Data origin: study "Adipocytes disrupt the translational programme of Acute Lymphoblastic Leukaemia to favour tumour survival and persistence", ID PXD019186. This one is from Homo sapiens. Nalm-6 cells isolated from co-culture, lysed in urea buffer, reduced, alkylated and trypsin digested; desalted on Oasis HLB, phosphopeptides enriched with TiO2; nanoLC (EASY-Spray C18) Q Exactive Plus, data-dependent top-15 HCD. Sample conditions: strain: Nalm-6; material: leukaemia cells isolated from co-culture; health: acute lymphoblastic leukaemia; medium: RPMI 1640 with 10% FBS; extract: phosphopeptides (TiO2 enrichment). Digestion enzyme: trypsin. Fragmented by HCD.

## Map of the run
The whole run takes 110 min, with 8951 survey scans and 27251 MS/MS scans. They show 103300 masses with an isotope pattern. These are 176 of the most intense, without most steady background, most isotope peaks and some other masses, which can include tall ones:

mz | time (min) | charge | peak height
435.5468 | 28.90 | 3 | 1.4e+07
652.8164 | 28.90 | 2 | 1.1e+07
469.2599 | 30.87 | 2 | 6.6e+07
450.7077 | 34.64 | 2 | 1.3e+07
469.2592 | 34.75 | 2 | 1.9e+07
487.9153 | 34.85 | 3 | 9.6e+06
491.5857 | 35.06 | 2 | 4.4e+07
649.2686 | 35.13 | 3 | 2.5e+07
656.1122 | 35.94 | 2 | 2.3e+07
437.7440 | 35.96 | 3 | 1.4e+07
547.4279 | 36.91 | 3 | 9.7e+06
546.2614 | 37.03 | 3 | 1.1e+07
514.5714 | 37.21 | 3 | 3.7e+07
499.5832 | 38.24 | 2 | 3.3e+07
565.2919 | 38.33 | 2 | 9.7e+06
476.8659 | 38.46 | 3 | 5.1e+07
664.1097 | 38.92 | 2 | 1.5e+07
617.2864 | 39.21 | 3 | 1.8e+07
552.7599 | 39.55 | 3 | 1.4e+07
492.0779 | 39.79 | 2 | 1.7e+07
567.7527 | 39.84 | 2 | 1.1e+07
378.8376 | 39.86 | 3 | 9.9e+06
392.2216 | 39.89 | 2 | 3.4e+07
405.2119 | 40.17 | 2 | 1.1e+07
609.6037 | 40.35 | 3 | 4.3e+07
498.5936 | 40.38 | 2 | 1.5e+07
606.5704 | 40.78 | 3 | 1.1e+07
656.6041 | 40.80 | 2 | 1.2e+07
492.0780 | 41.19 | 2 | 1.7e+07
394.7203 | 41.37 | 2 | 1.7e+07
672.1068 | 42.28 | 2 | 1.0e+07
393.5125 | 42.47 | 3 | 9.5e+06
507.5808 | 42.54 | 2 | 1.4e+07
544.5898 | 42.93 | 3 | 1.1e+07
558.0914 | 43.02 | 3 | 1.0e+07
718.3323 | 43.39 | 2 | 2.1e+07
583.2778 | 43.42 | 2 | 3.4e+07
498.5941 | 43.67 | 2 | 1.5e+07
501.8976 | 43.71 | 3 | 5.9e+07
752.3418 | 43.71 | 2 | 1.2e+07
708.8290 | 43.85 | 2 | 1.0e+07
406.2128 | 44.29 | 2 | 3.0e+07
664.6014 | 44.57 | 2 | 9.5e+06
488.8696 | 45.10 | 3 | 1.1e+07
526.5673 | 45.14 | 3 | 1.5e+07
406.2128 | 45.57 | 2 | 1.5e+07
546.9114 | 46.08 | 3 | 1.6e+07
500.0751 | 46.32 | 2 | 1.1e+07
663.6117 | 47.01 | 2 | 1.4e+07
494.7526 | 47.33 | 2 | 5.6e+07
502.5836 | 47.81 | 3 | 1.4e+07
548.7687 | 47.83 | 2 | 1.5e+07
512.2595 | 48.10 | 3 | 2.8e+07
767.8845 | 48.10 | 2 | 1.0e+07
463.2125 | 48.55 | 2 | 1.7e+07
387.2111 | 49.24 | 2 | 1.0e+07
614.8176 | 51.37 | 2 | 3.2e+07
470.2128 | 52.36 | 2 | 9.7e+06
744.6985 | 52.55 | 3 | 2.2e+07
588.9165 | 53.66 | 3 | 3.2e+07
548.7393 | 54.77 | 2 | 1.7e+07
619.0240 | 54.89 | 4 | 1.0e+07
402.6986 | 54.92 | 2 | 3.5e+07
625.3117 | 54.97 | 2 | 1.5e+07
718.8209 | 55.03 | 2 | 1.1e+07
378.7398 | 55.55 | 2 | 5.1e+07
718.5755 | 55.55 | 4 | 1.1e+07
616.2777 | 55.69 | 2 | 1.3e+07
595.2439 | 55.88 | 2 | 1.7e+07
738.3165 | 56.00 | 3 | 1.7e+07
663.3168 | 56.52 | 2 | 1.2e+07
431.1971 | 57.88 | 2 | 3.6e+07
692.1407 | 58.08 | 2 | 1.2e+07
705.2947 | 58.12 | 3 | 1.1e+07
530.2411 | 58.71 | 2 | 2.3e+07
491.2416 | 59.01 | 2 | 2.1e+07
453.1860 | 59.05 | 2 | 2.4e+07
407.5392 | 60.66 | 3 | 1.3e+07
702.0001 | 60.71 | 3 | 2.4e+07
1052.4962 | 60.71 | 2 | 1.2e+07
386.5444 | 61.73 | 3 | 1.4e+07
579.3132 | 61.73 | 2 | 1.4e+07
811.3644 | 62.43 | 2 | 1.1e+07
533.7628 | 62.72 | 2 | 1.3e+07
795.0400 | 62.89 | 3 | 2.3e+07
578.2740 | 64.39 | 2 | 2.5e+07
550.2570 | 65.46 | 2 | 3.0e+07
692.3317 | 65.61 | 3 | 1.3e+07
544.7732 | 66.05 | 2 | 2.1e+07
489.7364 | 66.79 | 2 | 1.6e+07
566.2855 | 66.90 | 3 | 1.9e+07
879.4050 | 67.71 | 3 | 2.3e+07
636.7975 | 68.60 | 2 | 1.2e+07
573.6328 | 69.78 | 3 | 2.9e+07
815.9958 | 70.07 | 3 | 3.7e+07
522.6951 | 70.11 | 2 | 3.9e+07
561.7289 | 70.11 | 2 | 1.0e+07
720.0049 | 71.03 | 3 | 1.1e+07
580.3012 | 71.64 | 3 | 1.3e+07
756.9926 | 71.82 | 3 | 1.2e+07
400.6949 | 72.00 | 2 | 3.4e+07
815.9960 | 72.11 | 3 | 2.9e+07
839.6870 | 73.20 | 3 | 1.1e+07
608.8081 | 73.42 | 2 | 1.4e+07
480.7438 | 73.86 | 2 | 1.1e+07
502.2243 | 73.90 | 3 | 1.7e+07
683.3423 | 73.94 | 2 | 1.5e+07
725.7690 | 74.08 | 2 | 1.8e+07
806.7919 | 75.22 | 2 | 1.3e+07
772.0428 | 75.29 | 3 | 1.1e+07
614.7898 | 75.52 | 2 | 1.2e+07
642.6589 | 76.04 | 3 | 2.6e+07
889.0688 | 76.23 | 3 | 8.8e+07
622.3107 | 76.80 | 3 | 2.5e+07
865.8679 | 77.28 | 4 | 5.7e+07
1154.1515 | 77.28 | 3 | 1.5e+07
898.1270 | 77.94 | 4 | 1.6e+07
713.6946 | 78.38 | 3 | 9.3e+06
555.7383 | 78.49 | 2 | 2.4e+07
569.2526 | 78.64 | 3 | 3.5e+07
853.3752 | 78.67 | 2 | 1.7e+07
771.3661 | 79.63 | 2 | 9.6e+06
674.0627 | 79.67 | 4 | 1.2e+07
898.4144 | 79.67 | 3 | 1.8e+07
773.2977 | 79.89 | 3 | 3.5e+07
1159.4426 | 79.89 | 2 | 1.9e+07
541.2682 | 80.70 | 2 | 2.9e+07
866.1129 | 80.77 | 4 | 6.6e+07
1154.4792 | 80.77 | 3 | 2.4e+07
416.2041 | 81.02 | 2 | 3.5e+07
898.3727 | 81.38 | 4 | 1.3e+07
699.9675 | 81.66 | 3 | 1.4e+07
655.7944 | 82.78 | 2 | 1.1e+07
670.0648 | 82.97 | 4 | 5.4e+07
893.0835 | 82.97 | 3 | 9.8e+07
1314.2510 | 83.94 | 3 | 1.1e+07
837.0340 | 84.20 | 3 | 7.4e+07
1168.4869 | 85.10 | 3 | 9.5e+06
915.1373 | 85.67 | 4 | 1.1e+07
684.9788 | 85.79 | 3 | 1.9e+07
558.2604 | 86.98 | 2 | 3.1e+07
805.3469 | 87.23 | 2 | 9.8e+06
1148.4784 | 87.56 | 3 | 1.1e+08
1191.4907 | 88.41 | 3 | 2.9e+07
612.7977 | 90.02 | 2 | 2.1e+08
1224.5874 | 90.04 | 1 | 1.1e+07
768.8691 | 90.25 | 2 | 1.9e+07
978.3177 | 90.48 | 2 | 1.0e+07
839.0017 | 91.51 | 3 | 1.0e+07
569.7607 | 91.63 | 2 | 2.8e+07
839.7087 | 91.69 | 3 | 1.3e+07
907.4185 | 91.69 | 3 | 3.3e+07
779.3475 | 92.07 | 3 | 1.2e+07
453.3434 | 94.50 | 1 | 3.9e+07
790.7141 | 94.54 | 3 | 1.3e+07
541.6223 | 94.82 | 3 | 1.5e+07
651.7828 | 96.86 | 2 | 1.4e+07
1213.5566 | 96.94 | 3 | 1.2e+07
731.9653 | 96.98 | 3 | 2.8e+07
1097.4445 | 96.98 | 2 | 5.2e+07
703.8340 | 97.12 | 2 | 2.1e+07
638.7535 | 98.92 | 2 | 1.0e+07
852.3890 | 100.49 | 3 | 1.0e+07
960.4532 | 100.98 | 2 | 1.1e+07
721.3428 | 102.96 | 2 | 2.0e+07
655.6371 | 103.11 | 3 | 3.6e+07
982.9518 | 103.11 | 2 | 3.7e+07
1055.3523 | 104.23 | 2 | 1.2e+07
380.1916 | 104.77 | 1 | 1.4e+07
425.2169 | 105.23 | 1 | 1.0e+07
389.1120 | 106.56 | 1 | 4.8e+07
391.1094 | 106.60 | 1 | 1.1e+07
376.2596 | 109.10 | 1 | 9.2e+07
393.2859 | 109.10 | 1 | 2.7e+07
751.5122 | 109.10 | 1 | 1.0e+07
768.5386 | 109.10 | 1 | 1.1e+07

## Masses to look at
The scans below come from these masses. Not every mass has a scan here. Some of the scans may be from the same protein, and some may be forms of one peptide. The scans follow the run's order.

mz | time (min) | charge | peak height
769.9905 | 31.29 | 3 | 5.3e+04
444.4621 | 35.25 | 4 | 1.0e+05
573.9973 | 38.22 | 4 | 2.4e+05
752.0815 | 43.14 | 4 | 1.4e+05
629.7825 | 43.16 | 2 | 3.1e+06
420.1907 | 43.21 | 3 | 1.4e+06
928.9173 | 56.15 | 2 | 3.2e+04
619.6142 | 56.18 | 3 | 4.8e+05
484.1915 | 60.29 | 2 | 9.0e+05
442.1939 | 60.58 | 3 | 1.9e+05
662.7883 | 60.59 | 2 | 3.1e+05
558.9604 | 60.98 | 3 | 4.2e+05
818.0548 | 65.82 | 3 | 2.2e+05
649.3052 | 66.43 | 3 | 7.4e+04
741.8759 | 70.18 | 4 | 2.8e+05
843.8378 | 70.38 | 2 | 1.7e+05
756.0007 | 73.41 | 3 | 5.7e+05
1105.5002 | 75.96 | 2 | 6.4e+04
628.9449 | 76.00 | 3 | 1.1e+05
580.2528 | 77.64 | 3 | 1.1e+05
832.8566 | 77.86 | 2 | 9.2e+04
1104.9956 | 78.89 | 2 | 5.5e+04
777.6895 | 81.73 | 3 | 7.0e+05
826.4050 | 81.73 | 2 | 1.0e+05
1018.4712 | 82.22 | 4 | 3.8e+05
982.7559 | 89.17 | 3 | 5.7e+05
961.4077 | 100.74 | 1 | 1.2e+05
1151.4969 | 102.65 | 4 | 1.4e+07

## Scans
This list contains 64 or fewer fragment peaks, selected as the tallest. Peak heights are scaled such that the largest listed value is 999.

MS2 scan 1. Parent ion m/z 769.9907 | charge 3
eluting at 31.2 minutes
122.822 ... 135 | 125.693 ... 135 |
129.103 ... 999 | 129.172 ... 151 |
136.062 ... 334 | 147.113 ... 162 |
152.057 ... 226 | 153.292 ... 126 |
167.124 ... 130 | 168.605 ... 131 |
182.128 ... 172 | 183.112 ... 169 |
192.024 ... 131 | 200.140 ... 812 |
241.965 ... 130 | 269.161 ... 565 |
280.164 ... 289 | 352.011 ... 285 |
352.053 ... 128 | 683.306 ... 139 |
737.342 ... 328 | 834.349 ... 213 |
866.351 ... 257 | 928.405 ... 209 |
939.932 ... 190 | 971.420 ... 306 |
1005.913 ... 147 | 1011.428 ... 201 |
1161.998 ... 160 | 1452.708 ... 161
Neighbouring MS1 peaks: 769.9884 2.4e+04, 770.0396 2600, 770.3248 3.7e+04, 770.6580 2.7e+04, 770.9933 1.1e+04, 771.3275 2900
Labelled peaks: 147.113 = y(1)+ +K | 683.306 = y(7)+ | 928.405 = y(10)+ +SGT | 866.351 = y(19)++ | 971.420 = y(21)++ +PI | 200.140 = b(2)+ +AK | 129.103 = y(1)-H2O+ | 834.349 = y(19)-CH4SO++ | 182.128 = b(2)-H2O+ | 183.112 = b(2)-NH3+ | 269.161 = b(3)-H3PO4+
Sequence: AKS[Phospho]PISSGSGGSHM[Oxidation]SGTSSSSGMK [probable]
From: Mediator of RNA polymerase II transcription subunit 1 (MED1, Q15648)

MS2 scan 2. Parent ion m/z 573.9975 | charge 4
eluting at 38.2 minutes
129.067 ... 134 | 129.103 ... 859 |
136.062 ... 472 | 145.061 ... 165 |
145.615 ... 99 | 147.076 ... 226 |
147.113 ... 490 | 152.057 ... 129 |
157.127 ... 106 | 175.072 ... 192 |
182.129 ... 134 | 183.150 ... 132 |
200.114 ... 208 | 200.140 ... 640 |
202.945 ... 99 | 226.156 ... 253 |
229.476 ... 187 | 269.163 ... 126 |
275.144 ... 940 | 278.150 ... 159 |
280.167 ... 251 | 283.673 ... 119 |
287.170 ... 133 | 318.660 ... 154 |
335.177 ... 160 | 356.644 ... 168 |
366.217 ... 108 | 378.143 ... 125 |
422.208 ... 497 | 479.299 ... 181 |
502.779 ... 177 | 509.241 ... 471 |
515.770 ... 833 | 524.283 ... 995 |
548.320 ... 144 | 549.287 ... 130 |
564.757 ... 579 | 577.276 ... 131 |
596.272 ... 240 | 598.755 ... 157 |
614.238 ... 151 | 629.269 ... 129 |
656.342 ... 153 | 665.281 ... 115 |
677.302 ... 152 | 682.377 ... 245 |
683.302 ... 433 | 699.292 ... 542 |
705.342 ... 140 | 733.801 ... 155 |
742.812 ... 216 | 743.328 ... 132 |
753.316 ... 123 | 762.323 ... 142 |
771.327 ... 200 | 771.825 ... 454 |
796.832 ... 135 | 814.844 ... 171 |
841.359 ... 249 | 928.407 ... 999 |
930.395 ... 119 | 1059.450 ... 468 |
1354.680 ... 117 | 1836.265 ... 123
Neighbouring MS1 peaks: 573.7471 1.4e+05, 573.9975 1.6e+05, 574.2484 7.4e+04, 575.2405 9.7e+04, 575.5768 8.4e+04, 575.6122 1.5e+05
Labelled peaks: 147.113 = y(1)+ +K | 278.150 = y(2)+ +M | 335.177 = y(3)+ +G | 422.208 = y(4)+ +S | 509.241 = y(5)+ +S | 596.272 = y(6)+ +S | 683.302 = y(7)+ +S | 841.359 = y(9)+ +GT | 928.407 = y(10)+ +S | 1059.450 = y(11)+ +M | 598.755 = y(12)++ +H | 699.292 = y(15)++ +GGS | 742.812 = y(16)++ +S | 771.327 = y(17)++ +G | 814.844 = y(18)++ +S | 200.140 = b(2)+ +AK | 577.276 = b(5)+ +S[Phospho]PI | 129.103 = y(1)-H2O+ | 665.281 = y(7)-H2O+ | 733.801 = y(16)-H2O++ | 762.323 = y(17)-H2O++ | 182.129 = b(2)-H2O+ | 269.163 = b(3)-H3PO4+ | 366.217 = b(4)-H3PO4+ | 479.299 = b(5)-H3PO4+ | 283.673 = b(6)-H3PO4++ | 796.832 = b(17)-NH3++ | 145.061 = internal SG | 147.076 = internal SS-CO | 175.072 = internal SS | 378.143 = internal S[Phospho]PI | 771.825 = y(17)++ isotope
Sequence: AKS[Phospho]PISSGSGGSHMSGTSSSSGMK isolated at M+1 [probable]
From: Mediator of RNA polymerase II transcription subunit 1 (MED1, Q15648)

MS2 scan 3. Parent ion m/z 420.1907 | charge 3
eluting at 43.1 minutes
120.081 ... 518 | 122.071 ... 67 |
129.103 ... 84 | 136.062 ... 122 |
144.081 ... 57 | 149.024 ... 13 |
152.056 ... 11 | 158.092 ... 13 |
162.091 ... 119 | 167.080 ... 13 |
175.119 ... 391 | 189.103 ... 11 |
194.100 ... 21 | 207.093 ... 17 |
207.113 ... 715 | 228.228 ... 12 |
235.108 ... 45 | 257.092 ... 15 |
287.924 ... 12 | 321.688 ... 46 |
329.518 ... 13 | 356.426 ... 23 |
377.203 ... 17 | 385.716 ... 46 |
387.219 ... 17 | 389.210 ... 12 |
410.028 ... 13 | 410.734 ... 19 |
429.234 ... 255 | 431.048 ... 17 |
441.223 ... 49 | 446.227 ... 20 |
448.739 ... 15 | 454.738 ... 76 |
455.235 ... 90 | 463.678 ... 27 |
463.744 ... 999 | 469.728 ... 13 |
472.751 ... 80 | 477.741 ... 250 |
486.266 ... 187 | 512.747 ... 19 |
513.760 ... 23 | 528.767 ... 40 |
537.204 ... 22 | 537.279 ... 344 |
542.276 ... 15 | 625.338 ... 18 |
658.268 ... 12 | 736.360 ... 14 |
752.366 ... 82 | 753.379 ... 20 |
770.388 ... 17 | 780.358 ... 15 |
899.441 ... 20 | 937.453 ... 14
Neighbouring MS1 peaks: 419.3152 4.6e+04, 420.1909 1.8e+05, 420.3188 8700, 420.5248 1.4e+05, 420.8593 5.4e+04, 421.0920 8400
Labelled peaks: 175.119 = y(1)+ +R | 389.210 = y(3)+ +VD | 486.266 = y(4)+ +P | 321.688 = y(5)++ +R | 385.716 = y(6)++ +Q | 429.234 = y(7)++ +S | 235.108 = b(2)+ +SF | 158.092 = y(1)-NH3+ | 625.338 = y(5)-NH3+ | 377.203 = y(6)-NH3++ | 463.744 = y(8)-H3PO4++ | 537.279 = y(9)-H3PO4++ | 207.113 = a(2)+ | 120.081 = F immonium
Sequence: SFS[Phospho]SQRPVDR [confident]
From: Protein PRRC2C (PRRC2C, Q9Y520)

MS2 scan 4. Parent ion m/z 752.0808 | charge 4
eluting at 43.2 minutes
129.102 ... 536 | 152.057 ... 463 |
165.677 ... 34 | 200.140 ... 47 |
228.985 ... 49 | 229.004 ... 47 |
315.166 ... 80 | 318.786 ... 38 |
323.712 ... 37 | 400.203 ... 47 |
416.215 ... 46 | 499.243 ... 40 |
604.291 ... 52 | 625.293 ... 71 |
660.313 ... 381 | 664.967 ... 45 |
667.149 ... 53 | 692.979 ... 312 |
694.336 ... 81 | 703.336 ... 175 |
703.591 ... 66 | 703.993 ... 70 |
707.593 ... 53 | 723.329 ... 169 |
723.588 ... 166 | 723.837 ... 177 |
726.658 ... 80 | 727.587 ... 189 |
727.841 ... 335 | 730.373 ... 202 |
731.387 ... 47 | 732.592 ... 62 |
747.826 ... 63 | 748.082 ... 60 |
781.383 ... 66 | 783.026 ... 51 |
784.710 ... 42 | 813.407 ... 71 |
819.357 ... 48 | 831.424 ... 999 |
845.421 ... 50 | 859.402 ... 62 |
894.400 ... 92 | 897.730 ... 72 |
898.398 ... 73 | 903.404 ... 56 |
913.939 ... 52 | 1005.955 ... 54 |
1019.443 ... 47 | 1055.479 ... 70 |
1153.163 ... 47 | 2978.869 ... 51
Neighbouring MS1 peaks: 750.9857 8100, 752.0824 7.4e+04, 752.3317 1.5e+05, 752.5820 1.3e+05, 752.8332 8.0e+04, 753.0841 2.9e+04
Labelled peaks: 831.424 = y(9)+ | 894.400 = y(17)++ | 897.730 = y(25)+++ | 200.140 = b(2)+ +KA | 315.166 = b(3)+ +D | 416.215 = b(4)+ +T | 730.373 = b(7)+ +EGK | 129.102 = y(1)-H2O+ | 813.407 = y(9)-H2O+ | 845.421 = y(17)-H3PO4++ | 913.939 = y(18)-H3PO4++ | 400.203 = b(8)-H3PO4++ | 604.291 = b(12)-H3PO4++ | 727.587 = prec-H3PO4++++ | 747.826 = prec-NH3++++ | 727.841 = prec-H3PO4++++ isotope | 748.082 = prec-NH3++++ isotope
Sequence: KADTEGKS[Phospho]PSHSSSNRPFT[Phospho]PPTSTGGSK [possible]; alternatively KADTEGKS[Phospho]PSHSSS[Phospho]NRPFTPPTSTGGSK [unlikely]; alternatively KADTEGKS[Phospho]PSHSS[Phospho]SNRPFTPPTSTGGSK [unlikely]
The fragments leave the site open.
From: Mediator of RNA polymerase II transcription subunit 1 (MED1, Q15648), if the peptide is right

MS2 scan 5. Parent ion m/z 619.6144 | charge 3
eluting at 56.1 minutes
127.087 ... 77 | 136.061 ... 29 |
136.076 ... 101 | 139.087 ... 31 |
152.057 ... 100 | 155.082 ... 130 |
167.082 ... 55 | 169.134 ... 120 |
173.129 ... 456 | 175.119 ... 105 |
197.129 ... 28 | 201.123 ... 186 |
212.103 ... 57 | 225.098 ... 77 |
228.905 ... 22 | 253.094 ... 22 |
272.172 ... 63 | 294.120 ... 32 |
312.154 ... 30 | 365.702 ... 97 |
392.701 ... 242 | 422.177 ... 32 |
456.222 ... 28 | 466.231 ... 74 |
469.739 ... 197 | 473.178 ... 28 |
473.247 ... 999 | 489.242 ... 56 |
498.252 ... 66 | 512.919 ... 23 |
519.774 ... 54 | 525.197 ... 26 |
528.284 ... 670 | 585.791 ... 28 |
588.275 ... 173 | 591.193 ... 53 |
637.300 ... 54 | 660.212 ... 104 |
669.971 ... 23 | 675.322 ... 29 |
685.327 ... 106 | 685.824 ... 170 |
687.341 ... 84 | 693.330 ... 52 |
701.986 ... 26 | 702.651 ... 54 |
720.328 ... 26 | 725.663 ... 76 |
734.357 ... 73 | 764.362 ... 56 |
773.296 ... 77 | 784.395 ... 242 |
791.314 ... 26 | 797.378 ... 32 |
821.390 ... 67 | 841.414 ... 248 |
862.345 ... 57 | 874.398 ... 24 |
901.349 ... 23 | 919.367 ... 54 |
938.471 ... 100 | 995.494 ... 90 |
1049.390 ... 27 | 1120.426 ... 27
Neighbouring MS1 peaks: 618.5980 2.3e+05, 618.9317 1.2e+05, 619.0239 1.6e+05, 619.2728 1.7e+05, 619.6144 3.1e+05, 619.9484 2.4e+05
Labelled peaks: 175.119 = y(1)+ +R | 473.247 = y(4)+ +PSN | 588.275 = y(5)+ +D | 687.341 = y(6)+ +V | 784.395 = y(7)+ +P | 392.701 = y(7)++ | 841.414 = y(8)+ +G | 938.471 = y(9)+ +P | 469.739 = y(9)++ | 995.494 = y(10)+ +G | 498.252 = y(10)++ | 225.098 = b(2)+ +SH | 591.193 = b(5)+ +S[Phospho]QA | 791.314 = b(7)+ +SL | 862.345 = b(8)+ +A | 919.367 = b(9)+ +G | 456.222 = y(4)-NH3+ | 489.242 = y(10)-H2O++ | 294.120 = b(3)-H3PO4+ | 422.177 = b(4)-H3PO4+ | 660.212 = b(6)-H2O+ | 693.330 = b(7)-H3PO4+ | 773.296 = b(7)-H2O+ | 764.362 = b(8)-H3PO4+ | 821.390 = b(9)-H3PO4+ | 901.349 = b(9)-H2O+ | 127.087 = internal GP-CO | 155.082 = internal GP | 169.134 = internal PV-CO | 173.129 = internal SL-CO | 197.129 = internal PV | 201.123 = internal SL | 212.103 = internal GPG | 312.154 = internal PVD | 466.231 = internal PGPVD
Sequence: SHS[Phospho]QASLAGPGPVDPSNR [probable]
From: Cingulin (CGN, Q9P2M7)

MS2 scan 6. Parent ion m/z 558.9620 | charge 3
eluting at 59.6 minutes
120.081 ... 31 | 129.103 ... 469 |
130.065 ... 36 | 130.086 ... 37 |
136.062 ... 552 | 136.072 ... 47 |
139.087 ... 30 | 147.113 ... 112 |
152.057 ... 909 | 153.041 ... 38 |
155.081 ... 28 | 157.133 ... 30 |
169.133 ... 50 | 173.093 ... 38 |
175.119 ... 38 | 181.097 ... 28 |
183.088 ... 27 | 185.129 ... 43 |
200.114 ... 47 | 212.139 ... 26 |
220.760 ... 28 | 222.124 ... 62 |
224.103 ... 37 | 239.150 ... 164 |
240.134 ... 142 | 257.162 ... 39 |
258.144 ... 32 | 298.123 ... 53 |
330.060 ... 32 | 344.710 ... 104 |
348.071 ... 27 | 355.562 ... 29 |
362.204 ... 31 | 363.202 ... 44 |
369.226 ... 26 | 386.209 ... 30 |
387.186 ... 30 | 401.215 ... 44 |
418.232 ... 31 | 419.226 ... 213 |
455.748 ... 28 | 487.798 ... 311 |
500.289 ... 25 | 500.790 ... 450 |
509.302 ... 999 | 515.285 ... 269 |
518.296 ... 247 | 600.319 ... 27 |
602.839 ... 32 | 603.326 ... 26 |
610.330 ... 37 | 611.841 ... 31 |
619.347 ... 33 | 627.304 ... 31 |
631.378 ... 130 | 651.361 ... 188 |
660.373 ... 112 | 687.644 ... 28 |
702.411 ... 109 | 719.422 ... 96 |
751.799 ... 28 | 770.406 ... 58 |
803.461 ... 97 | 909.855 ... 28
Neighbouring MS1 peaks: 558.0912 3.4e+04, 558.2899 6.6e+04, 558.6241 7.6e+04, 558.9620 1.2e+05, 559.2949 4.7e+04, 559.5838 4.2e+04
Labelled peaks: nothing assigned
Sequence: not identified

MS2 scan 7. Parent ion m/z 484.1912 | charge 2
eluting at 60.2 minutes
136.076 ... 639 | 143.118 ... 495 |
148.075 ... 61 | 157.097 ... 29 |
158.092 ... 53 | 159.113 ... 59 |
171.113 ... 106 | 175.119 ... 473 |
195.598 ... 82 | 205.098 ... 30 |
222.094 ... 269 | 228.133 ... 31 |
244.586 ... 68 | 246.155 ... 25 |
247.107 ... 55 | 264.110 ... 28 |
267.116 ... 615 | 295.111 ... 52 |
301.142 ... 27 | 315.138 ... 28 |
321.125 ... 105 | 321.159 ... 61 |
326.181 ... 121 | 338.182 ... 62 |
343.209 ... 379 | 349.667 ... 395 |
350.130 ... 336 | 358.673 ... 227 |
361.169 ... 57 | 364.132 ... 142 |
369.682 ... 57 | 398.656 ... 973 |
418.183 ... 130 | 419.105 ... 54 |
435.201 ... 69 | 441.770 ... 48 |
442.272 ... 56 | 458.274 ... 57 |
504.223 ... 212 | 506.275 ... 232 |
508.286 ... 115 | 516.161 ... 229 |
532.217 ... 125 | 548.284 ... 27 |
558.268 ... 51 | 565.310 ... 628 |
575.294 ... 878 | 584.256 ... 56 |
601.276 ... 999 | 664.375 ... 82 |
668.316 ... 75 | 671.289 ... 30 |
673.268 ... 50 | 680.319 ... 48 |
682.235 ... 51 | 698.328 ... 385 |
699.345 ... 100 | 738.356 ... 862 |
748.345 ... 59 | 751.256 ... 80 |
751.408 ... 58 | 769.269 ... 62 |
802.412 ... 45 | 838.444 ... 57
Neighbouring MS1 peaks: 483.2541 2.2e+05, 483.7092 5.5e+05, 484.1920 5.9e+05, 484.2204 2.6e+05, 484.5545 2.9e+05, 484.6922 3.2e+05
Labelled peaks: 175.119 = y(1)+ +R | 246.155 = y(2)+ +A | 343.209 = y(3)+ +P | 506.275 = y(4)+ +Y | 673.268 = y(5)+ +S[Phospho] | 295.111 = b(2)+ +MY | 158.092 = y(1)-NH3+ | 326.181 = y(3)-NH3+ | 575.294 = y(5)-H3PO4+ | 738.356 = y(6)-H3PO4+ | 369.682 = y(6)-H3PO4++ | 364.132 = b(3)-H3PO4+ | 267.116 = a(2)+ | 435.201 = prec-H3PO4++ | 136.076 = Y immonium
Sequence: MYS[Phospho]YPAR [confident]
From: Heterogeneous nuclear ribonucleoproteins C1/C2 (HNRNPC, P07910)

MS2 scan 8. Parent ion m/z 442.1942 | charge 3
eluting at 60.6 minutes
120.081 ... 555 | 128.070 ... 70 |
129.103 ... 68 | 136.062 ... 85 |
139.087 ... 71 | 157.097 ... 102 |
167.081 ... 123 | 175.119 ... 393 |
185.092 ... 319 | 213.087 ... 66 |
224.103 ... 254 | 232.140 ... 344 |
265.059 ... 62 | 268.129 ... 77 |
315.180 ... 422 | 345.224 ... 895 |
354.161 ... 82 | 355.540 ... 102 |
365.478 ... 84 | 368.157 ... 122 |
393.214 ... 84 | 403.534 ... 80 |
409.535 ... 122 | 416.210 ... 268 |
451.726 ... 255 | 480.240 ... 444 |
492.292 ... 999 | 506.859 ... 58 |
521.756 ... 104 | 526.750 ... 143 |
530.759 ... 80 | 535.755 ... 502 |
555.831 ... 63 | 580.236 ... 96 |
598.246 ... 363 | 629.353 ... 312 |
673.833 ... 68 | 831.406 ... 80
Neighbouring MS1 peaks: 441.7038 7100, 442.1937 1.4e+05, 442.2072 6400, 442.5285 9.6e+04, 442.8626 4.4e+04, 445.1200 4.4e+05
Labelled peaks: 175.119 = y(1)+ +R | 232.140 = y(2)+ +G | 345.224 = y(3)+ +L | 492.292 = y(4)+ +F | 629.353 = y(5)+ +H | 315.180 = y(5)++ | 831.406 = y(7)+ +SD | 416.210 = y(7)++ | 451.726 = y(8)++ +A | 480.240 = y(9)++ +G | 530.759 = y(10)++ +T | 265.059 = b(2)+ +S[Phospho]P | 521.756 = y(10)-H2O++ | 167.081 = b(2)-H3PO4+ | 268.129 = b(3)-H3PO4+ | 598.246 = b(7)-H3PO4+ | 368.157 = b(8)-H3PO4++ | 526.750 = b(11)-H3PO4++ | 409.535 = prec-H3PO4+++ | 120.081 = F immonium
Sequence: S[Phospho]PTGASDHFLGR [probable]
From: BAH and coiled-coil domain-containing protein 1 (BAHCC1, Q9P281)

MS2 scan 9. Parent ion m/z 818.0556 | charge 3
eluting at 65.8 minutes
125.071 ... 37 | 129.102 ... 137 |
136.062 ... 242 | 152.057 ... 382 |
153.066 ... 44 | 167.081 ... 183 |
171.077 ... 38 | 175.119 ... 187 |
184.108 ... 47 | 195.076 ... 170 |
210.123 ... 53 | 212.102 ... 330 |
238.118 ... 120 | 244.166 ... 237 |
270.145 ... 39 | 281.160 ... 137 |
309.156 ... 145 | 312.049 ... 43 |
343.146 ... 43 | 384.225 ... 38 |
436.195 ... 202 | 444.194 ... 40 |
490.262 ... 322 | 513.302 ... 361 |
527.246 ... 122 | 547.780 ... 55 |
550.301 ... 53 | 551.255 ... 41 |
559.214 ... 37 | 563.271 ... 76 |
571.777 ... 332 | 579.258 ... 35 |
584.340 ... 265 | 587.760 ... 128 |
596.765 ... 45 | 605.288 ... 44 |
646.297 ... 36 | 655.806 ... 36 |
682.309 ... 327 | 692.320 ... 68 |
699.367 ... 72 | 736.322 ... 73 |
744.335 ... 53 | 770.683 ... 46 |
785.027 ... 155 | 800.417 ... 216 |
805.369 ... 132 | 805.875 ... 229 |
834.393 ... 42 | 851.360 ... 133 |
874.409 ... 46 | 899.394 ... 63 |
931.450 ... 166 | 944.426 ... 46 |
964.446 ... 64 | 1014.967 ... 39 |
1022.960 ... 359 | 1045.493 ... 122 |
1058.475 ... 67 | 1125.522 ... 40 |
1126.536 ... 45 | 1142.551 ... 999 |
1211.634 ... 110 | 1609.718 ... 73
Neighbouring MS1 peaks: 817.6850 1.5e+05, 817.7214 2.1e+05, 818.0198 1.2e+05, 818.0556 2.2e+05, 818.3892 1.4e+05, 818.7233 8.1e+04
Labelled peaks: 244.166 = y(2)+ +PK | 513.302 = y(5)+ +PTA | 584.340 = y(6)+ +A | 699.367 = y(7)+ +D | 800.417 = y(8)+ +T | 931.450 = y(9)+ +M | 1045.493 = y(10)+ +N | 1142.551 = y(11)+ +P | 571.777 = y(11)++ | 579.258 = b(5)+ | 129.102 = y(1)-H2O+ | 1125.522 = y(11)-NH3+ | 563.271 = y(11)-NH3++ | 384.225 = b(4)-H3PO4+ | 596.765 = b(12)-H2O++ | 1211.634 = b(13)-H3PO4+ | 646.297 = b(13)-H2O++ | 551.255 = a(5)+ | 270.145 = internal APT | 343.146 = internal PNM | 444.194 = internal PNMT | 559.214 = internal PNMTD
Sequence: VSKS[Phospho]PSPASTSTVPNMTDAPTAPK isolated at M+1 [possible]; alternatively VSKSPS[Phospho]PASTSTVPNMTDAPTAPK isolated at M+1 [unlikely]; alternatively VSKSPSPASTS[Phospho]TVPNMTDAPTAPK isolated at M+1 [unlikely]; alternatively VS[Phospho]KSPSPASTSTVPNMTDAPTAPK isolated at M+1 [unlikely]
The fragments leave the site open.
From: Little elongation complex subunit 2 (ICE2, Q659A1), if the peptide is right

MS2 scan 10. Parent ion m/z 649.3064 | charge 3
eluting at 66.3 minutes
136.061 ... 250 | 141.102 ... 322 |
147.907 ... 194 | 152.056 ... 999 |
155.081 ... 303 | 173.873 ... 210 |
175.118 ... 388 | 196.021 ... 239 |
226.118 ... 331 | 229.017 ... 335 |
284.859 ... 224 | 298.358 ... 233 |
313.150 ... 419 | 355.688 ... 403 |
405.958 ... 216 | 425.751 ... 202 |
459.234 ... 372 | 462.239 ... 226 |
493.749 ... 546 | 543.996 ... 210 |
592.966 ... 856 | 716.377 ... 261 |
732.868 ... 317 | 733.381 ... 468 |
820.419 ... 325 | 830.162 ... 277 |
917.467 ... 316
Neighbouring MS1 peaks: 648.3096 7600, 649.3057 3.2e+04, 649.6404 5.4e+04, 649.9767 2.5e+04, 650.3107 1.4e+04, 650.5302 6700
Labelled peaks: 175.118 = y(1)+ +R | 733.381 = y(6)+ | 820.419 = y(7)+ +S | 917.467 = y(8)+ +P | 459.234 = y(8)++ | 226.118 = b(3)+ +APG | 493.749 = y(9)-H3PO4++ | 732.868 = y(14)-H3PO4++ | 141.102 = a(2)+ | 313.150 = internal PGAS
Sequence: APGASPGNPLS[Phospho]PSLSDKDR [probable]
From: Retinoic acid-induced protein 1 (RAI1, Q7Z5J4)

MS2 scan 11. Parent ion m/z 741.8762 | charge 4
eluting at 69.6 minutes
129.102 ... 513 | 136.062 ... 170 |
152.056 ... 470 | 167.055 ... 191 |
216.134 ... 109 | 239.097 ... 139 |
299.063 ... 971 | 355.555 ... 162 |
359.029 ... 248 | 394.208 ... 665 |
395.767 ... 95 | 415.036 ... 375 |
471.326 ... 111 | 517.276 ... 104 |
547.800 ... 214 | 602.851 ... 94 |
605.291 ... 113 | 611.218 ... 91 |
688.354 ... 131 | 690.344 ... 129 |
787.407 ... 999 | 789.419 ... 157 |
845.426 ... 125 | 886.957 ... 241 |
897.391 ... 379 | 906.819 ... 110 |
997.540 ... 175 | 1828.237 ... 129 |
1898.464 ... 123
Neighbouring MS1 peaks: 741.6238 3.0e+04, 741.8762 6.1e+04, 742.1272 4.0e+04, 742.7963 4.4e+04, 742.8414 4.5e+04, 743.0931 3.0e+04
Labelled peaks: 690.344 = y(6)+ | 787.407 = y(7)+ +P | 394.208 = y(7)++ | 997.540 = y(9)+ +PL | 547.800 = y(10)++ +P | 845.426 = b(23)+++
Sequence: VSKPSQLQAHTPASQQT[Phospho]PPLPPYASPR isolated at M+1 [unlikely]; alternatively VSKPSQLQAHT[Phospho]PASQQTPPLPPYASPR isolated at M+1 [unlikely]; alternatively VSKPS[Phospho]QLQAHTPASQQTPPLPPYASPR isolated at M+1 [unlikely]; alternatively VS[Phospho]KPSQLQAHTPASQQTPPLPPYASPR isolated at M+1 [unlikely]
The fragments leave the site open.
From: Paired amphipathic helix protein Sin3a (SIN3A, Q96ST3), if the peptide is right

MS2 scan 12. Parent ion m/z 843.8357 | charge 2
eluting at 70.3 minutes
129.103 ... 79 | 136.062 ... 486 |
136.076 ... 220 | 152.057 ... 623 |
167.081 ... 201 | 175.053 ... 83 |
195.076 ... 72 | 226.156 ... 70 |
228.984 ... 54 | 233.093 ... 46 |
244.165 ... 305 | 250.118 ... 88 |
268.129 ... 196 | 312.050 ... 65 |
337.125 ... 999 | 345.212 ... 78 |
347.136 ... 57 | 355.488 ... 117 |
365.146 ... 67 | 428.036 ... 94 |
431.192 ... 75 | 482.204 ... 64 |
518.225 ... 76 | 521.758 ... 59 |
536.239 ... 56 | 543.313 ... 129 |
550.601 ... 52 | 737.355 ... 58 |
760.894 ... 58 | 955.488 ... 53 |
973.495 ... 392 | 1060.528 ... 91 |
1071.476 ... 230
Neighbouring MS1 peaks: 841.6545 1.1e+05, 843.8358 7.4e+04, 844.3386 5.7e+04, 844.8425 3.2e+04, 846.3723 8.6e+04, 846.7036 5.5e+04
Labelled peaks: 244.165 = y(2)+ +PK | 345.212 = y(3)+ +T | 543.313 = y(5)+ +PT | 1071.476 = y(9)+ | 536.239 = y(9)++ | 129.103 = y(1)-H2O+ | 226.156 = y(2)-H2O+ | 973.495 = y(9)-H3PO4+ | 1060.528 = y(10)-H3PO4+ | 233.093 = b(2)-H3PO4+ | 431.192 = b(4)-H3PO4+ | 518.225 = b(5)-H3PO4+ | 136.076 = Y immonium
Sequence: YS[Phospho]PTSPTYS[Phospho]PTTPK [likely]; alternatively YS[Phospho]PTSPT[Phospho]YSPTTPK [unlikely]
The fragments leave the site open.
From: DNA-directed RNA polymerase II subunit RPB1 (POLR2A, P24928)

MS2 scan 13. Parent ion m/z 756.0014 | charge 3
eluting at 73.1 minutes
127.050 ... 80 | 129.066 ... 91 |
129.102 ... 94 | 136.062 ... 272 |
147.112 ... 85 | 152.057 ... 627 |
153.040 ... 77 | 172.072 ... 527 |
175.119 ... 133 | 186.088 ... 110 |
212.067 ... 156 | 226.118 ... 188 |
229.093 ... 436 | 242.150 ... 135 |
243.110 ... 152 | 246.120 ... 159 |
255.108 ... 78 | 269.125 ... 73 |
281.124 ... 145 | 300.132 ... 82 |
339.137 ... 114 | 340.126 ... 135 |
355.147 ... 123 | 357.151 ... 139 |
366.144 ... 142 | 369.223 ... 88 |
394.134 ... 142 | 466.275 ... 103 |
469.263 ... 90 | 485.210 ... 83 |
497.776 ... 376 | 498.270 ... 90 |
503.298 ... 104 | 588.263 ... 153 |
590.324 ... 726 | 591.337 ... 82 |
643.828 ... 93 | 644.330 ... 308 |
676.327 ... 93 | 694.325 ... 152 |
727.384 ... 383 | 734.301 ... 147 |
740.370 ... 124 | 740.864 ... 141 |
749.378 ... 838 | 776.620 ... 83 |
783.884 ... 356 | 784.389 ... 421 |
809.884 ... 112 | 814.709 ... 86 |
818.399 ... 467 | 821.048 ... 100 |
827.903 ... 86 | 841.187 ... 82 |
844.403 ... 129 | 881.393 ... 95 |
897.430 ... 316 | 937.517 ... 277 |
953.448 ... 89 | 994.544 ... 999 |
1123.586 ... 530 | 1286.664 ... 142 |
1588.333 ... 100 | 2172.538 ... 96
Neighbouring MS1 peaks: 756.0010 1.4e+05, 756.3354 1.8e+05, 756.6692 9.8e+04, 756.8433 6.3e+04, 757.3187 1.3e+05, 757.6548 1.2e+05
Labelled peaks: 175.119 = y(1)+ +R | 503.298 = y(4)+ +LQS | 590.324 = y(5)+ +S | 727.384 = y(6)+ +H | 937.517 = y(8)+ +PL | 469.263 = y(8)++ | 994.544 = y(9)+ +G | 497.776 = y(9)++ | 1123.586 = y(10)+ +E | 643.828 = y(11)++ +Y | 749.378 = y(13)++ +PN | 172.072 = b(2)+ +NG | 229.093 = b(3)+ +G | 357.151 = b(4)+ +Q | 740.370 = y(13)-H2O++ | 740.864 = y(13)-NH3++ | 783.884 = y(14)-H3PO4++ | 212.067 = b(3)-NH3+ | 339.137 = b(4)-H2O+ | 340.126 = b(4)-NH3+ | 186.088 = internal GQ | 242.150 = internal LQ | 243.110 = internal GGQ | 784.389 = y(14)-H3PO4++ isotope
Sequence: NGGQASSS[Phospho]PNYEGPLHSLQSR [probable]
From: Transcription factor 4 (TCF4, P15884)

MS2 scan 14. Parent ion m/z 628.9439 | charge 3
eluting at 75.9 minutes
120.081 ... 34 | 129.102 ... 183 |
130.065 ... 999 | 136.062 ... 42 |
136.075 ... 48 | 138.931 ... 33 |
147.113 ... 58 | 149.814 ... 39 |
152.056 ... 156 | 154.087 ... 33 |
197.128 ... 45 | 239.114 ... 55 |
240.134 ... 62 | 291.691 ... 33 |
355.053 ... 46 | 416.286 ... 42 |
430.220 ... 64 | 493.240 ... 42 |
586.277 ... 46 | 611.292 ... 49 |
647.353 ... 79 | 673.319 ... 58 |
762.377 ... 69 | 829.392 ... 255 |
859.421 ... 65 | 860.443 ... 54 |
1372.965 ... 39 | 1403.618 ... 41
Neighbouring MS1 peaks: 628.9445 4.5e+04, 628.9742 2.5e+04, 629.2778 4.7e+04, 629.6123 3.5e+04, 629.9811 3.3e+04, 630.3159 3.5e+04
Labelled peaks: 147.113 = y(1)+ +K | 416.286 = y(4)+ +LGV | 647.353 = y(6)+ +AC[Carbamidomethyl] | 762.377 = y(7)+ +D | 859.421 = y(8)+ +P | 430.220 = y(8)++ | 586.277 = b(5)+ | 673.319 = b(6)+ +S | 129.102 = y(1)-H2O+ | 240.134 = b(2)-NH3+ | 120.081 = b(2)-H2O++
Sequence: KQEAESWS[Phospho]PDAC[Carbamidomethyl]LGVK [probable]
From: Rab5 GDP/GTP exchange factor (RABGEF1, Q9UJ41)

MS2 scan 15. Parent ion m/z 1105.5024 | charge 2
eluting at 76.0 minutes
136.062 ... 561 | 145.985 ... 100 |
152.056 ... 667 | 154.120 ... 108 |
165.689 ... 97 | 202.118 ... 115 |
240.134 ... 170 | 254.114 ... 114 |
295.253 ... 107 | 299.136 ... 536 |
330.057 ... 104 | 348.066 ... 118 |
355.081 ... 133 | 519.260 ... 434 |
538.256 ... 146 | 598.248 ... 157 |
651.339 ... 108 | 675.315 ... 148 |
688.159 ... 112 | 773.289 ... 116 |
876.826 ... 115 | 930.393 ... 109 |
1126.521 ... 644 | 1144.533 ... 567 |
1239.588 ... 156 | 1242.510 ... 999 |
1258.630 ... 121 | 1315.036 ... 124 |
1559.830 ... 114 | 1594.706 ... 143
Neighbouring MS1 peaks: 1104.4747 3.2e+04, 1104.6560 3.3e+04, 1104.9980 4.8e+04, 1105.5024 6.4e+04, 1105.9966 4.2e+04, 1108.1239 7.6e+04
Labelled peaks: 519.260 = y(5)+ | 773.289 = y(7)+ +SS[Phospho] | 1242.510 = y(12)+ | 1594.706 = y(16)+ | 675.315 = y(7)-H3PO4+ | 1144.533 = y(12)-H3PO4+ | 299.136 = b(4)-H2O+ | 598.248 = b(7)-NH3+ | 202.118 = a(3)+ | 240.134 = internal PAA
Sequence: AASSPSNPAALPVASDSS[Phospho]PMGSK isolated at M+1 [possible]; alternatively AASSPSNPAALPVASDS[Phospho]SPMGSK isolated at M+1 [unlikely]
The fragments leave the site open.
From: Retinoic acid-induced protein 1 (RAI1, Q7Z5J4), if the peptide is right

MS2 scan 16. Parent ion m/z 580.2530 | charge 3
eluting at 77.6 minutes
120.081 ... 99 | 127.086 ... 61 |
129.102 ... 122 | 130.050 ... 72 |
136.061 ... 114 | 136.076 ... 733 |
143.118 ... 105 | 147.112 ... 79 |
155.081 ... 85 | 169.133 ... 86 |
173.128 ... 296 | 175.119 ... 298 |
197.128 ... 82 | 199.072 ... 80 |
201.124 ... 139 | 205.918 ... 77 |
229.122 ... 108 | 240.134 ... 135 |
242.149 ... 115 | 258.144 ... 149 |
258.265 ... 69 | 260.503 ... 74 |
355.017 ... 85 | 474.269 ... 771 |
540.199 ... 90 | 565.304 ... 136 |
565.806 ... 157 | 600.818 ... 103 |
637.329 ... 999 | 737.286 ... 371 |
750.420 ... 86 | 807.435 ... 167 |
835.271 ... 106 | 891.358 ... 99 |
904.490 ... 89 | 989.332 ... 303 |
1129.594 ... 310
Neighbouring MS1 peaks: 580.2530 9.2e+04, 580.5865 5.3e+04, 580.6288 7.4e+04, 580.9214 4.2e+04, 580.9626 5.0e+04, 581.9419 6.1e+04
Labelled peaks: 175.119 = y(1)+ +R | 474.269 = y(4)+ +GIE | 637.329 = y(5)+ +Y | 750.420 = y(6)+ +L | 807.435 = y(7)+ +G | 904.490 = y(8)+ +P | 130.050 = b(1)+ +[Acetyl]-S | 540.199 = b(5)+ | 835.271 = b(7)+ +S[Phospho]Q | 989.332 = b(9)+ +PG | 229.122 = y(4)-NH3++ | 737.286 = b(7)-H3PO4+ | 891.358 = b(9)-H3PO4+ | 127.086 = internal PG-CO | 155.081 = internal PG | 136.076 = Y immonium
Sequence: [Acetyl]-SESGHS[Phospho]QPGLYGIER [likely]; alternatively [Acetyl]-SES[Phospho]GHSQPGLYGIER [unlikely]; alternatively [Acetyl]-S[Phospho]ESGHSQPGLYGIER [unlikely]
The fragments leave the site open.
From: Nonsense-mediated mRNA decay factor SMG9 (SMG9, Q9H0W8)

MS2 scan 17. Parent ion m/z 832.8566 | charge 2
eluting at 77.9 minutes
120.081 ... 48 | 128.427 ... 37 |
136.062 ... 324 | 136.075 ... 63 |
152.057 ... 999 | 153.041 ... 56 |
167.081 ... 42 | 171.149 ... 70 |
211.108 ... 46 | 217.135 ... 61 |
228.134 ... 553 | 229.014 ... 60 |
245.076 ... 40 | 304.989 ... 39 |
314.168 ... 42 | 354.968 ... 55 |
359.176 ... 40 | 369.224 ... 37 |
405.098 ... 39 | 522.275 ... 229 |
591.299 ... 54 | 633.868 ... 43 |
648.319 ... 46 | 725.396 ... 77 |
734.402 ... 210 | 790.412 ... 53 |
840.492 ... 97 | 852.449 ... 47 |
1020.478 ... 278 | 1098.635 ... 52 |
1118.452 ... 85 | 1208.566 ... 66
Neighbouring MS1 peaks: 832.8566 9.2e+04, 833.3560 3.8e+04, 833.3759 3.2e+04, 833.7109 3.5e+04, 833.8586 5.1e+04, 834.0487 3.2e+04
Labelled peaks: 522.275 = y(4)+ | 1118.452 = y(10)+ | 228.134 = b(2)+ +VQ | 359.176 = b(3)+ +M | 591.299 = y(5)-H3PO4+ | 648.319 = y(6)-H3PO4+ | 1020.478 = y(10)-H3PO4+ | 1208.566 = y(12)-H3PO4+ | 211.108 = b(2)-NH3+ | 120.081 = F immonium
Sequence: VQMTSPSSTGS[Phospho]PMFK [probable]
From: Nuclear pore complex protein Nup153 (NUP153, P49790)

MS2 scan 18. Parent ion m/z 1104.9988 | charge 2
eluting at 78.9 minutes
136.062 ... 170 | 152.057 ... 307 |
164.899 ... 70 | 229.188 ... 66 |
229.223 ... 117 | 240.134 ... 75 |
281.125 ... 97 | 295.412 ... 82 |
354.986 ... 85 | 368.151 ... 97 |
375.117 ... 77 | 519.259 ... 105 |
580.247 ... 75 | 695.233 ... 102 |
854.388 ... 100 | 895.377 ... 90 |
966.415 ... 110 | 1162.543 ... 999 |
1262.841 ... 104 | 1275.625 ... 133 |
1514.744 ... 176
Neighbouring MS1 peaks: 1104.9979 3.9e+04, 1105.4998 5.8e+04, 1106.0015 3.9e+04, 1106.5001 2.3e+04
Labelled peaks: 519.259 = y(5)+ | 895.377 = y(9)+ | 966.415 = y(10)+ +A | 1162.543 = y(12)+ +PV | 1275.625 = y(13)+ +L | 1514.744 = y(16)+ +PAA | 695.233 = b(7)+ | 240.134 = internal PAA
Sequence: AASS[Phospho]PSNPAALPVASDSSPMGSK [likely]; alternatively AAS[Phospho]SPSNPAALPVASDSSPMGSK [unlikely]; alternatively AASSPS[Phospho]NPAALPVASDSSPMGSK [unlikely]
The fragments leave the site open.
From: Retinoic acid-induced protein 1 (RAI1, Q7Z5J4)

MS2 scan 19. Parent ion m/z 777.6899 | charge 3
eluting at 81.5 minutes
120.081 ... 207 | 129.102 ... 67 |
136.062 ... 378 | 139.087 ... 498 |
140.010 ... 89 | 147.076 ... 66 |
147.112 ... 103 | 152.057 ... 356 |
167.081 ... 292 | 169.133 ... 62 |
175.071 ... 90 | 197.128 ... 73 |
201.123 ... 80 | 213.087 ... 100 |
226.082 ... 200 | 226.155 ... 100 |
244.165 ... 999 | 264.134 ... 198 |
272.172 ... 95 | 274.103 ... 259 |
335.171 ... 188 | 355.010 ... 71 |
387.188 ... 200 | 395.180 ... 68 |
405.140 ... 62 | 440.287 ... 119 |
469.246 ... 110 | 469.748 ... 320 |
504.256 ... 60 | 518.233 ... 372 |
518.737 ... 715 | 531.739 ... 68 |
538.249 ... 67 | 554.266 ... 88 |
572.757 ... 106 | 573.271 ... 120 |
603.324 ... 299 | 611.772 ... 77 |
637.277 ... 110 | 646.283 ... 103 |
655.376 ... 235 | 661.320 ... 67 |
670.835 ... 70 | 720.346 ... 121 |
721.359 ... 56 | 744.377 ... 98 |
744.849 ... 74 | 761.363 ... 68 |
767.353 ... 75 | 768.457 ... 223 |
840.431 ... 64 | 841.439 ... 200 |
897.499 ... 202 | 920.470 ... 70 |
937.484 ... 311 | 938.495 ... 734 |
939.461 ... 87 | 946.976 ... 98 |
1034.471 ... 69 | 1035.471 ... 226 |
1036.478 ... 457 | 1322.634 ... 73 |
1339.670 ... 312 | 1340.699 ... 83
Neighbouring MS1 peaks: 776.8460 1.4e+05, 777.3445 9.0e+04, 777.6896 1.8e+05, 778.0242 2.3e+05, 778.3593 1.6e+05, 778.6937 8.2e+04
Labelled peaks: 147.112 = y(1)+ +K | 244.165 = y(2)+ +P | 440.287 = y(4)+ +PV | 655.376 = y(6)+ +TN | 768.457 = y(7)+ +I | 897.499 = y(8)+ +E | 1339.670 = y(12)+ | 946.976 = y(17)++ | 175.071 = b(2)+ +SS | 129.102 = y(1)-H2O+ | 226.155 = y(2)-H2O+ | 1322.634 = y(12)-NH3+ | 147.076 = a(2)+ | 504.256 = internal PPATH | 120.081 = F immonium
Sequence: SSS[Phospho]PPATHFPDETEITNPVPK [likely]; alternatively SSSPPAT[Phospho]HFPDETEITNPVPK [unlikely]
The fragments leave the site open.
From: DNA topoisomerase 2-alpha (TOP2A, P11388), if the peptide is right

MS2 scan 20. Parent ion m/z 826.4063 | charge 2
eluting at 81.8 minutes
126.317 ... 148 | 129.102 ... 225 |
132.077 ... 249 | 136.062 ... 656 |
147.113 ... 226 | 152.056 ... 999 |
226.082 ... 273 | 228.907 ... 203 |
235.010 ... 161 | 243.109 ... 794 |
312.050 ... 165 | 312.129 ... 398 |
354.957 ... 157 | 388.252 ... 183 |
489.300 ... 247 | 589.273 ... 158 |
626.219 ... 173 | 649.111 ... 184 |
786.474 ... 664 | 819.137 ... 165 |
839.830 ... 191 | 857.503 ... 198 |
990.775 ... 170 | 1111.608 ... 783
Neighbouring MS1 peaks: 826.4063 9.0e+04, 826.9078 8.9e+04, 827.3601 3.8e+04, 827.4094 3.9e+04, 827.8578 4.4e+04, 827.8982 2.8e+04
Labelled peaks: 147.113 = y(1)+ +K | 388.252 = y(4)+ +AGL | 489.300 = y(5)+ +T | 786.474 = y(8)+ +PSL | 857.503 = y(9)+ +A | 243.109 = b(2)+ +NQ | 129.102 = y(1)-H2O+ | 1111.608 = y(12)-H3PO4+ | 226.082 = b(2)-NH3+ | 312.129 = b(3)-H2O+
Sequence: NQSLGQS[Phospho]APSLTAGLK [probable]
From: Microtubule-associated serine/threonine-protein kinase 2 (MAST2, Q6P0Q8)

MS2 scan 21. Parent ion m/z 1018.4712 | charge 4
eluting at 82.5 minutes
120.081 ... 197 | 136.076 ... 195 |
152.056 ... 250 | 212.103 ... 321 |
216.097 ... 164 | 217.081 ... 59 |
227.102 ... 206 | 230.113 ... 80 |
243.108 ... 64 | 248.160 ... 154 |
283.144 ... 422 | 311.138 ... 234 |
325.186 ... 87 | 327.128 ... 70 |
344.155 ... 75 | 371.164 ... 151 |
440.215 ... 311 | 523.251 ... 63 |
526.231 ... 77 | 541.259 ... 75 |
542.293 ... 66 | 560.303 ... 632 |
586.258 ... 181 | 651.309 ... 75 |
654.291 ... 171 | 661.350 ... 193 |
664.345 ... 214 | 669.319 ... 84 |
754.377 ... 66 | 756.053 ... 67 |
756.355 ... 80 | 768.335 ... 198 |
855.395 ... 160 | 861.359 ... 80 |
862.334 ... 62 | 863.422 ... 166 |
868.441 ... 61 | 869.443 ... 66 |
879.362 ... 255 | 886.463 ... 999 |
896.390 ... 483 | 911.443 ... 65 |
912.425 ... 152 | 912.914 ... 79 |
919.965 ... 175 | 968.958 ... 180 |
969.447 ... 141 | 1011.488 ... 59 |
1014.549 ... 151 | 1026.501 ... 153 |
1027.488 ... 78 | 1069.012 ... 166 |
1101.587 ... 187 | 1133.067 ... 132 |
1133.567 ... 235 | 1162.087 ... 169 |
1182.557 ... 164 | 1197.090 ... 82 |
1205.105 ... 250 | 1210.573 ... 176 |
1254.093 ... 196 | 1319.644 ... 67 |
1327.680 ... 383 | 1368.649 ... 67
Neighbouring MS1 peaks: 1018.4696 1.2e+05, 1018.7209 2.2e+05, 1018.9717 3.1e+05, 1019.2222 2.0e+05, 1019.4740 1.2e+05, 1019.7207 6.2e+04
Labelled peaks: 248.160 = y(2)+ +TK | 560.303 = y(5)+ +PSQ | 661.350 = y(6)+ +T | 886.463 = y(8)+ +PQ | 1014.549 = y(9)+ +K | 1101.587 = y(10)+ +S | 1327.680 = y(12)+ +PE | 664.345 = y(12)++ | 855.395 = y(15)++ +SQS[Phospho] | 912.425 = y(16)++ +N | 968.958 = y(17)++ +L | 1069.012 = y(19)++ +SL | 1210.573 = y(22)++ +GPE | 1254.093 = y(23)++ +S | 1368.649 = y(25)++ +TQ | 1182.557 = y(32)+++ | 311.138 = b(2)+ +FY | 526.231 = b(4)+ +SQ | 654.291 = b(5)+ +Q | 768.335 = b(6)+ +N | 896.390 = b(7)+ +Q | 542.293 = y(5)-H2O+ | 868.441 = y(8)-H2O+ | 869.443 = y(8)-NH3+ | 863.422 = y(16)-H3PO4++ | 919.965 = y(17)-H3PO4++ | 1133.067 = y(21)-H3PO4++ | 1205.105 = y(23)-H3PO4++ | 1319.644 = y(25)-H3PO4++ | 879.362 = b(7)-NH3+ | 283.144 = a(2)+ | 212.103 = internal PN | 216.097 = internal SQ | 217.081 = internal DT | 227.102 = internal PE | 230.113 = internal TQ | 243.108 = internal QN | 325.186 = internal PNL | 344.155 = internal SQQ | 440.215 = internal PNLD | 541.259 = internal PNLDT | 669.319 = internal PNLDTQ | 120.081 = F immonium | 136.076 = Y immonium | 1133.567 = y(21)-H3PO4++ isotope
Sequence: FYSQQNQPNLDTQSGPESLLNSQS[Phospho]PESKPQTPSQTK [likely]; alternatively FYSQQNQPNLDTQSGPESLLNS[Phospho]QSPESKPQTPSQTK [unlikely]
The fragments leave the site open.
From: Zinc finger MYM-type protein 3 (ZMYM3, Q14202)

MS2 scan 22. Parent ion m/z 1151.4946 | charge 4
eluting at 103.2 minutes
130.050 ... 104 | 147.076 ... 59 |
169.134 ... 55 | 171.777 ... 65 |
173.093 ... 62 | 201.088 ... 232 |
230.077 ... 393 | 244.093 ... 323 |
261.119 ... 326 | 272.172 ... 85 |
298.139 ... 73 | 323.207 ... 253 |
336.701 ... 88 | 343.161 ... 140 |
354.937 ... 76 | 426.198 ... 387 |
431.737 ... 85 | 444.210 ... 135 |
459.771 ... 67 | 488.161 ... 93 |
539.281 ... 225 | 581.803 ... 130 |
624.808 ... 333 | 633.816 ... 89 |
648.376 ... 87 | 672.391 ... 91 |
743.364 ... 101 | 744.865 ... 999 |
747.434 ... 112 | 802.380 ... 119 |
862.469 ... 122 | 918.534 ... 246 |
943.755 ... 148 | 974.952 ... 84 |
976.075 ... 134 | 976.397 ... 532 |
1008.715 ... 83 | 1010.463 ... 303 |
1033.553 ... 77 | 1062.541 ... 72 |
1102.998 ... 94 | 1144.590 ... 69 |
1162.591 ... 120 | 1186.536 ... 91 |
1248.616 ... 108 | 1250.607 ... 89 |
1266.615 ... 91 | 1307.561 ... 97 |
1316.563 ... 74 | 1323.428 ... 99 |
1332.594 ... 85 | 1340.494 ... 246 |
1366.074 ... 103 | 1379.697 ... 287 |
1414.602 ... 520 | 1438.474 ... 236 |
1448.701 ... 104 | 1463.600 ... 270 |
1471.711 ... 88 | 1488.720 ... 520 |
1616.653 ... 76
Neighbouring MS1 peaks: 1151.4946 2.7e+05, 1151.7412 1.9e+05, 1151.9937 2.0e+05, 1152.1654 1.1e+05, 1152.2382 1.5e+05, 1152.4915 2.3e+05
Labelled peaks: 272.172 = y(2)+ +PR | 672.391 = y(5)+ +PFR | 336.701 = y(5)++ | 918.534 = y(7)+ +FV | 459.771 = y(7)++ | 1033.553 = y(8)+ +D | 1162.591 = y(9)+ +E | 581.803 = y(9)++ | 1488.720 = y(12)+ +PND | 744.865 = y(12)++ | 802.380 = y(13)++ +D | 974.952 = y(16)++ +MVD | 1010.463 = y(17)++ +A | 1008.715 = y(25)+++ | 201.088 = b(2)+ +AE | 298.139 = b(3)+ +P | 1062.541 = b(10)+ | 1250.607 = b(12)+ +ST | 1144.590 = y(9)-H2O+ | 1471.711 = y(12)-NH3+ | 1463.600 = y(25)-H3PO4++ | 1448.701 = b(14)-H2O+ | 173.093 = a(2)+ | 323.207 = internal PPK
Sequence: AEPPKPEVVDSTESIPVS[Phospho]DEDS[Phospho]DAMVDDPNDEDFVPFRPR [unlikely]; alternatively AEPPKPEVVDSTES[Phospho]IPVS[Phospho]DEDSDAMVDDPNDEDFVPFRPR [unlikely]; alternatively AEPPKPEVVDSTES[Phospho]IPVSDEDS[Phospho]DAMVDDPNDEDFVPFRPR [unlikely]; alternatively AEPPKPEVVDS[Phospho]TESIPVS[Phospho]DEDSDAMVDDPNDEDFVPFRPR [unlikely]
The fragments leave the site open.
From: Zinc finger MYM-type protein 3 (ZMYM3, Q14202), if the peptide is right

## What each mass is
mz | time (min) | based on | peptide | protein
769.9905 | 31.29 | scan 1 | AKS[Phospho]PISSGSGGSHM[Oxidation]SGTSSSSGMK | MED1
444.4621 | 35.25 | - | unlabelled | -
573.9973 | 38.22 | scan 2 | AKS[Phospho]PISSGSGGSHMSGTSSSSGMK isolated at M+1 | MED1
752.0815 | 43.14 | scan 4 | KADTEGKS[Phospho]PSHSSSNRPFT[Phospho]PPTSTGGSK (only a guess) | MED1, if the peptide is right
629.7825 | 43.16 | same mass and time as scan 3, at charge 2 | SFS[Phospho]SQRPVDR | PRRC2C
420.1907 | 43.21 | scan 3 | SFS[Phospho]SQRPVDR | PRRC2C
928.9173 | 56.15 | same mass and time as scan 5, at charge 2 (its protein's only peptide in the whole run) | SHS[Phospho]QASLAGPGPVDPSNR | CGN (rests on one peptide)
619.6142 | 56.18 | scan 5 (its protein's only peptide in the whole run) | SHS[Phospho]QASLAGPGPVDPSNR | CGN (rests on one peptide)
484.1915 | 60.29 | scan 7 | MYS[Phospho]YPAR | HNRNPC
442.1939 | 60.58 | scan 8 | S[Phospho]PTGASDHFLGR | BAHCC1
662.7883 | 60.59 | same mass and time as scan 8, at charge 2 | S[Phospho]PTGASDHFLGR | BAHCC1
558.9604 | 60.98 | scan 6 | unlabelled | -
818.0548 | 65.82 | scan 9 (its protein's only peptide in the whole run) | VSKS[Phospho]PSPASTSTVPNMTDAPTAPK isolated at M+1 (only a guess) | ICE2, if the peptide is right (rests on one peptide)
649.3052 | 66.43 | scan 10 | APGASPGNPLS[Phospho]PSLSDKDR | RAI1
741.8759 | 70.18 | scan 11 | VSKPSQLQAHTPASQQT[Phospho]PPLPPYASPR isolated at M+1 (only a guess) | SIN3A, if the peptide is right
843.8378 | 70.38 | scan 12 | YS[Phospho]PTSPTYS[Phospho]PTTPK (site uncertain) | POLR2A
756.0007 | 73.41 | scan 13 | NGGQASSS[Phospho]PNYEGPLHSLQSR | TCF4
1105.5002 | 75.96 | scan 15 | AASSPSNPAALPVASDSS[Phospho]PMGSK isolated at M+1 (uncertain) | RAI1, if the peptide is right
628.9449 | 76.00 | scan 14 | KQEAESWS[Phospho]PDAC[Carbamidomethyl]LGVK | RABGEF1
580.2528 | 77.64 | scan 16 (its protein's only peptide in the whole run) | [Acetyl]-SESGHS[Phospho]QPGLYGIER (site uncertain) | SMG9 (rests on one peptide)
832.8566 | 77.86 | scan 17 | VQMTSPSSTGS[Phospho]PMFK | NUP153
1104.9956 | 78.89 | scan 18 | AASS[Phospho]PSNPAALPVASDSSPMGSK (site uncertain) | RAI1
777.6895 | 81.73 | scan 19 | SSS[Phospho]PPATHFPDETEITNPVPK (uncertain) | TOP2A, if the peptide is right
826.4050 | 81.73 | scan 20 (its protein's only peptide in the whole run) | NQSLGQS[Phospho]APSLTAGLK | MAST2 (rests on one peptide)
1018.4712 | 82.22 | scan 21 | FYSQQNQPNLDTQSGPESLLNSQS[Phospho]PESKPQTPSQTK (site uncertain) | ZMYM3
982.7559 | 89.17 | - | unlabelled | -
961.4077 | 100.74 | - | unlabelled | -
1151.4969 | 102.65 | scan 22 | AEPPKPEVVDSTESIPVS[Phospho]DEDS[Phospho]DAMVDDPNDEDFVPFRPR (only a guess) | ZMYM3, if the peptide is right

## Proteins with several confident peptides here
- Scans 10 and 18: 2 peptides of Retinoic acid-induced protein 1 (RAI1, Q7Z5J4). These scans cover residues 1105-1127 and 1348-1366 of its 1906 residues. Scan 15 may belong here too.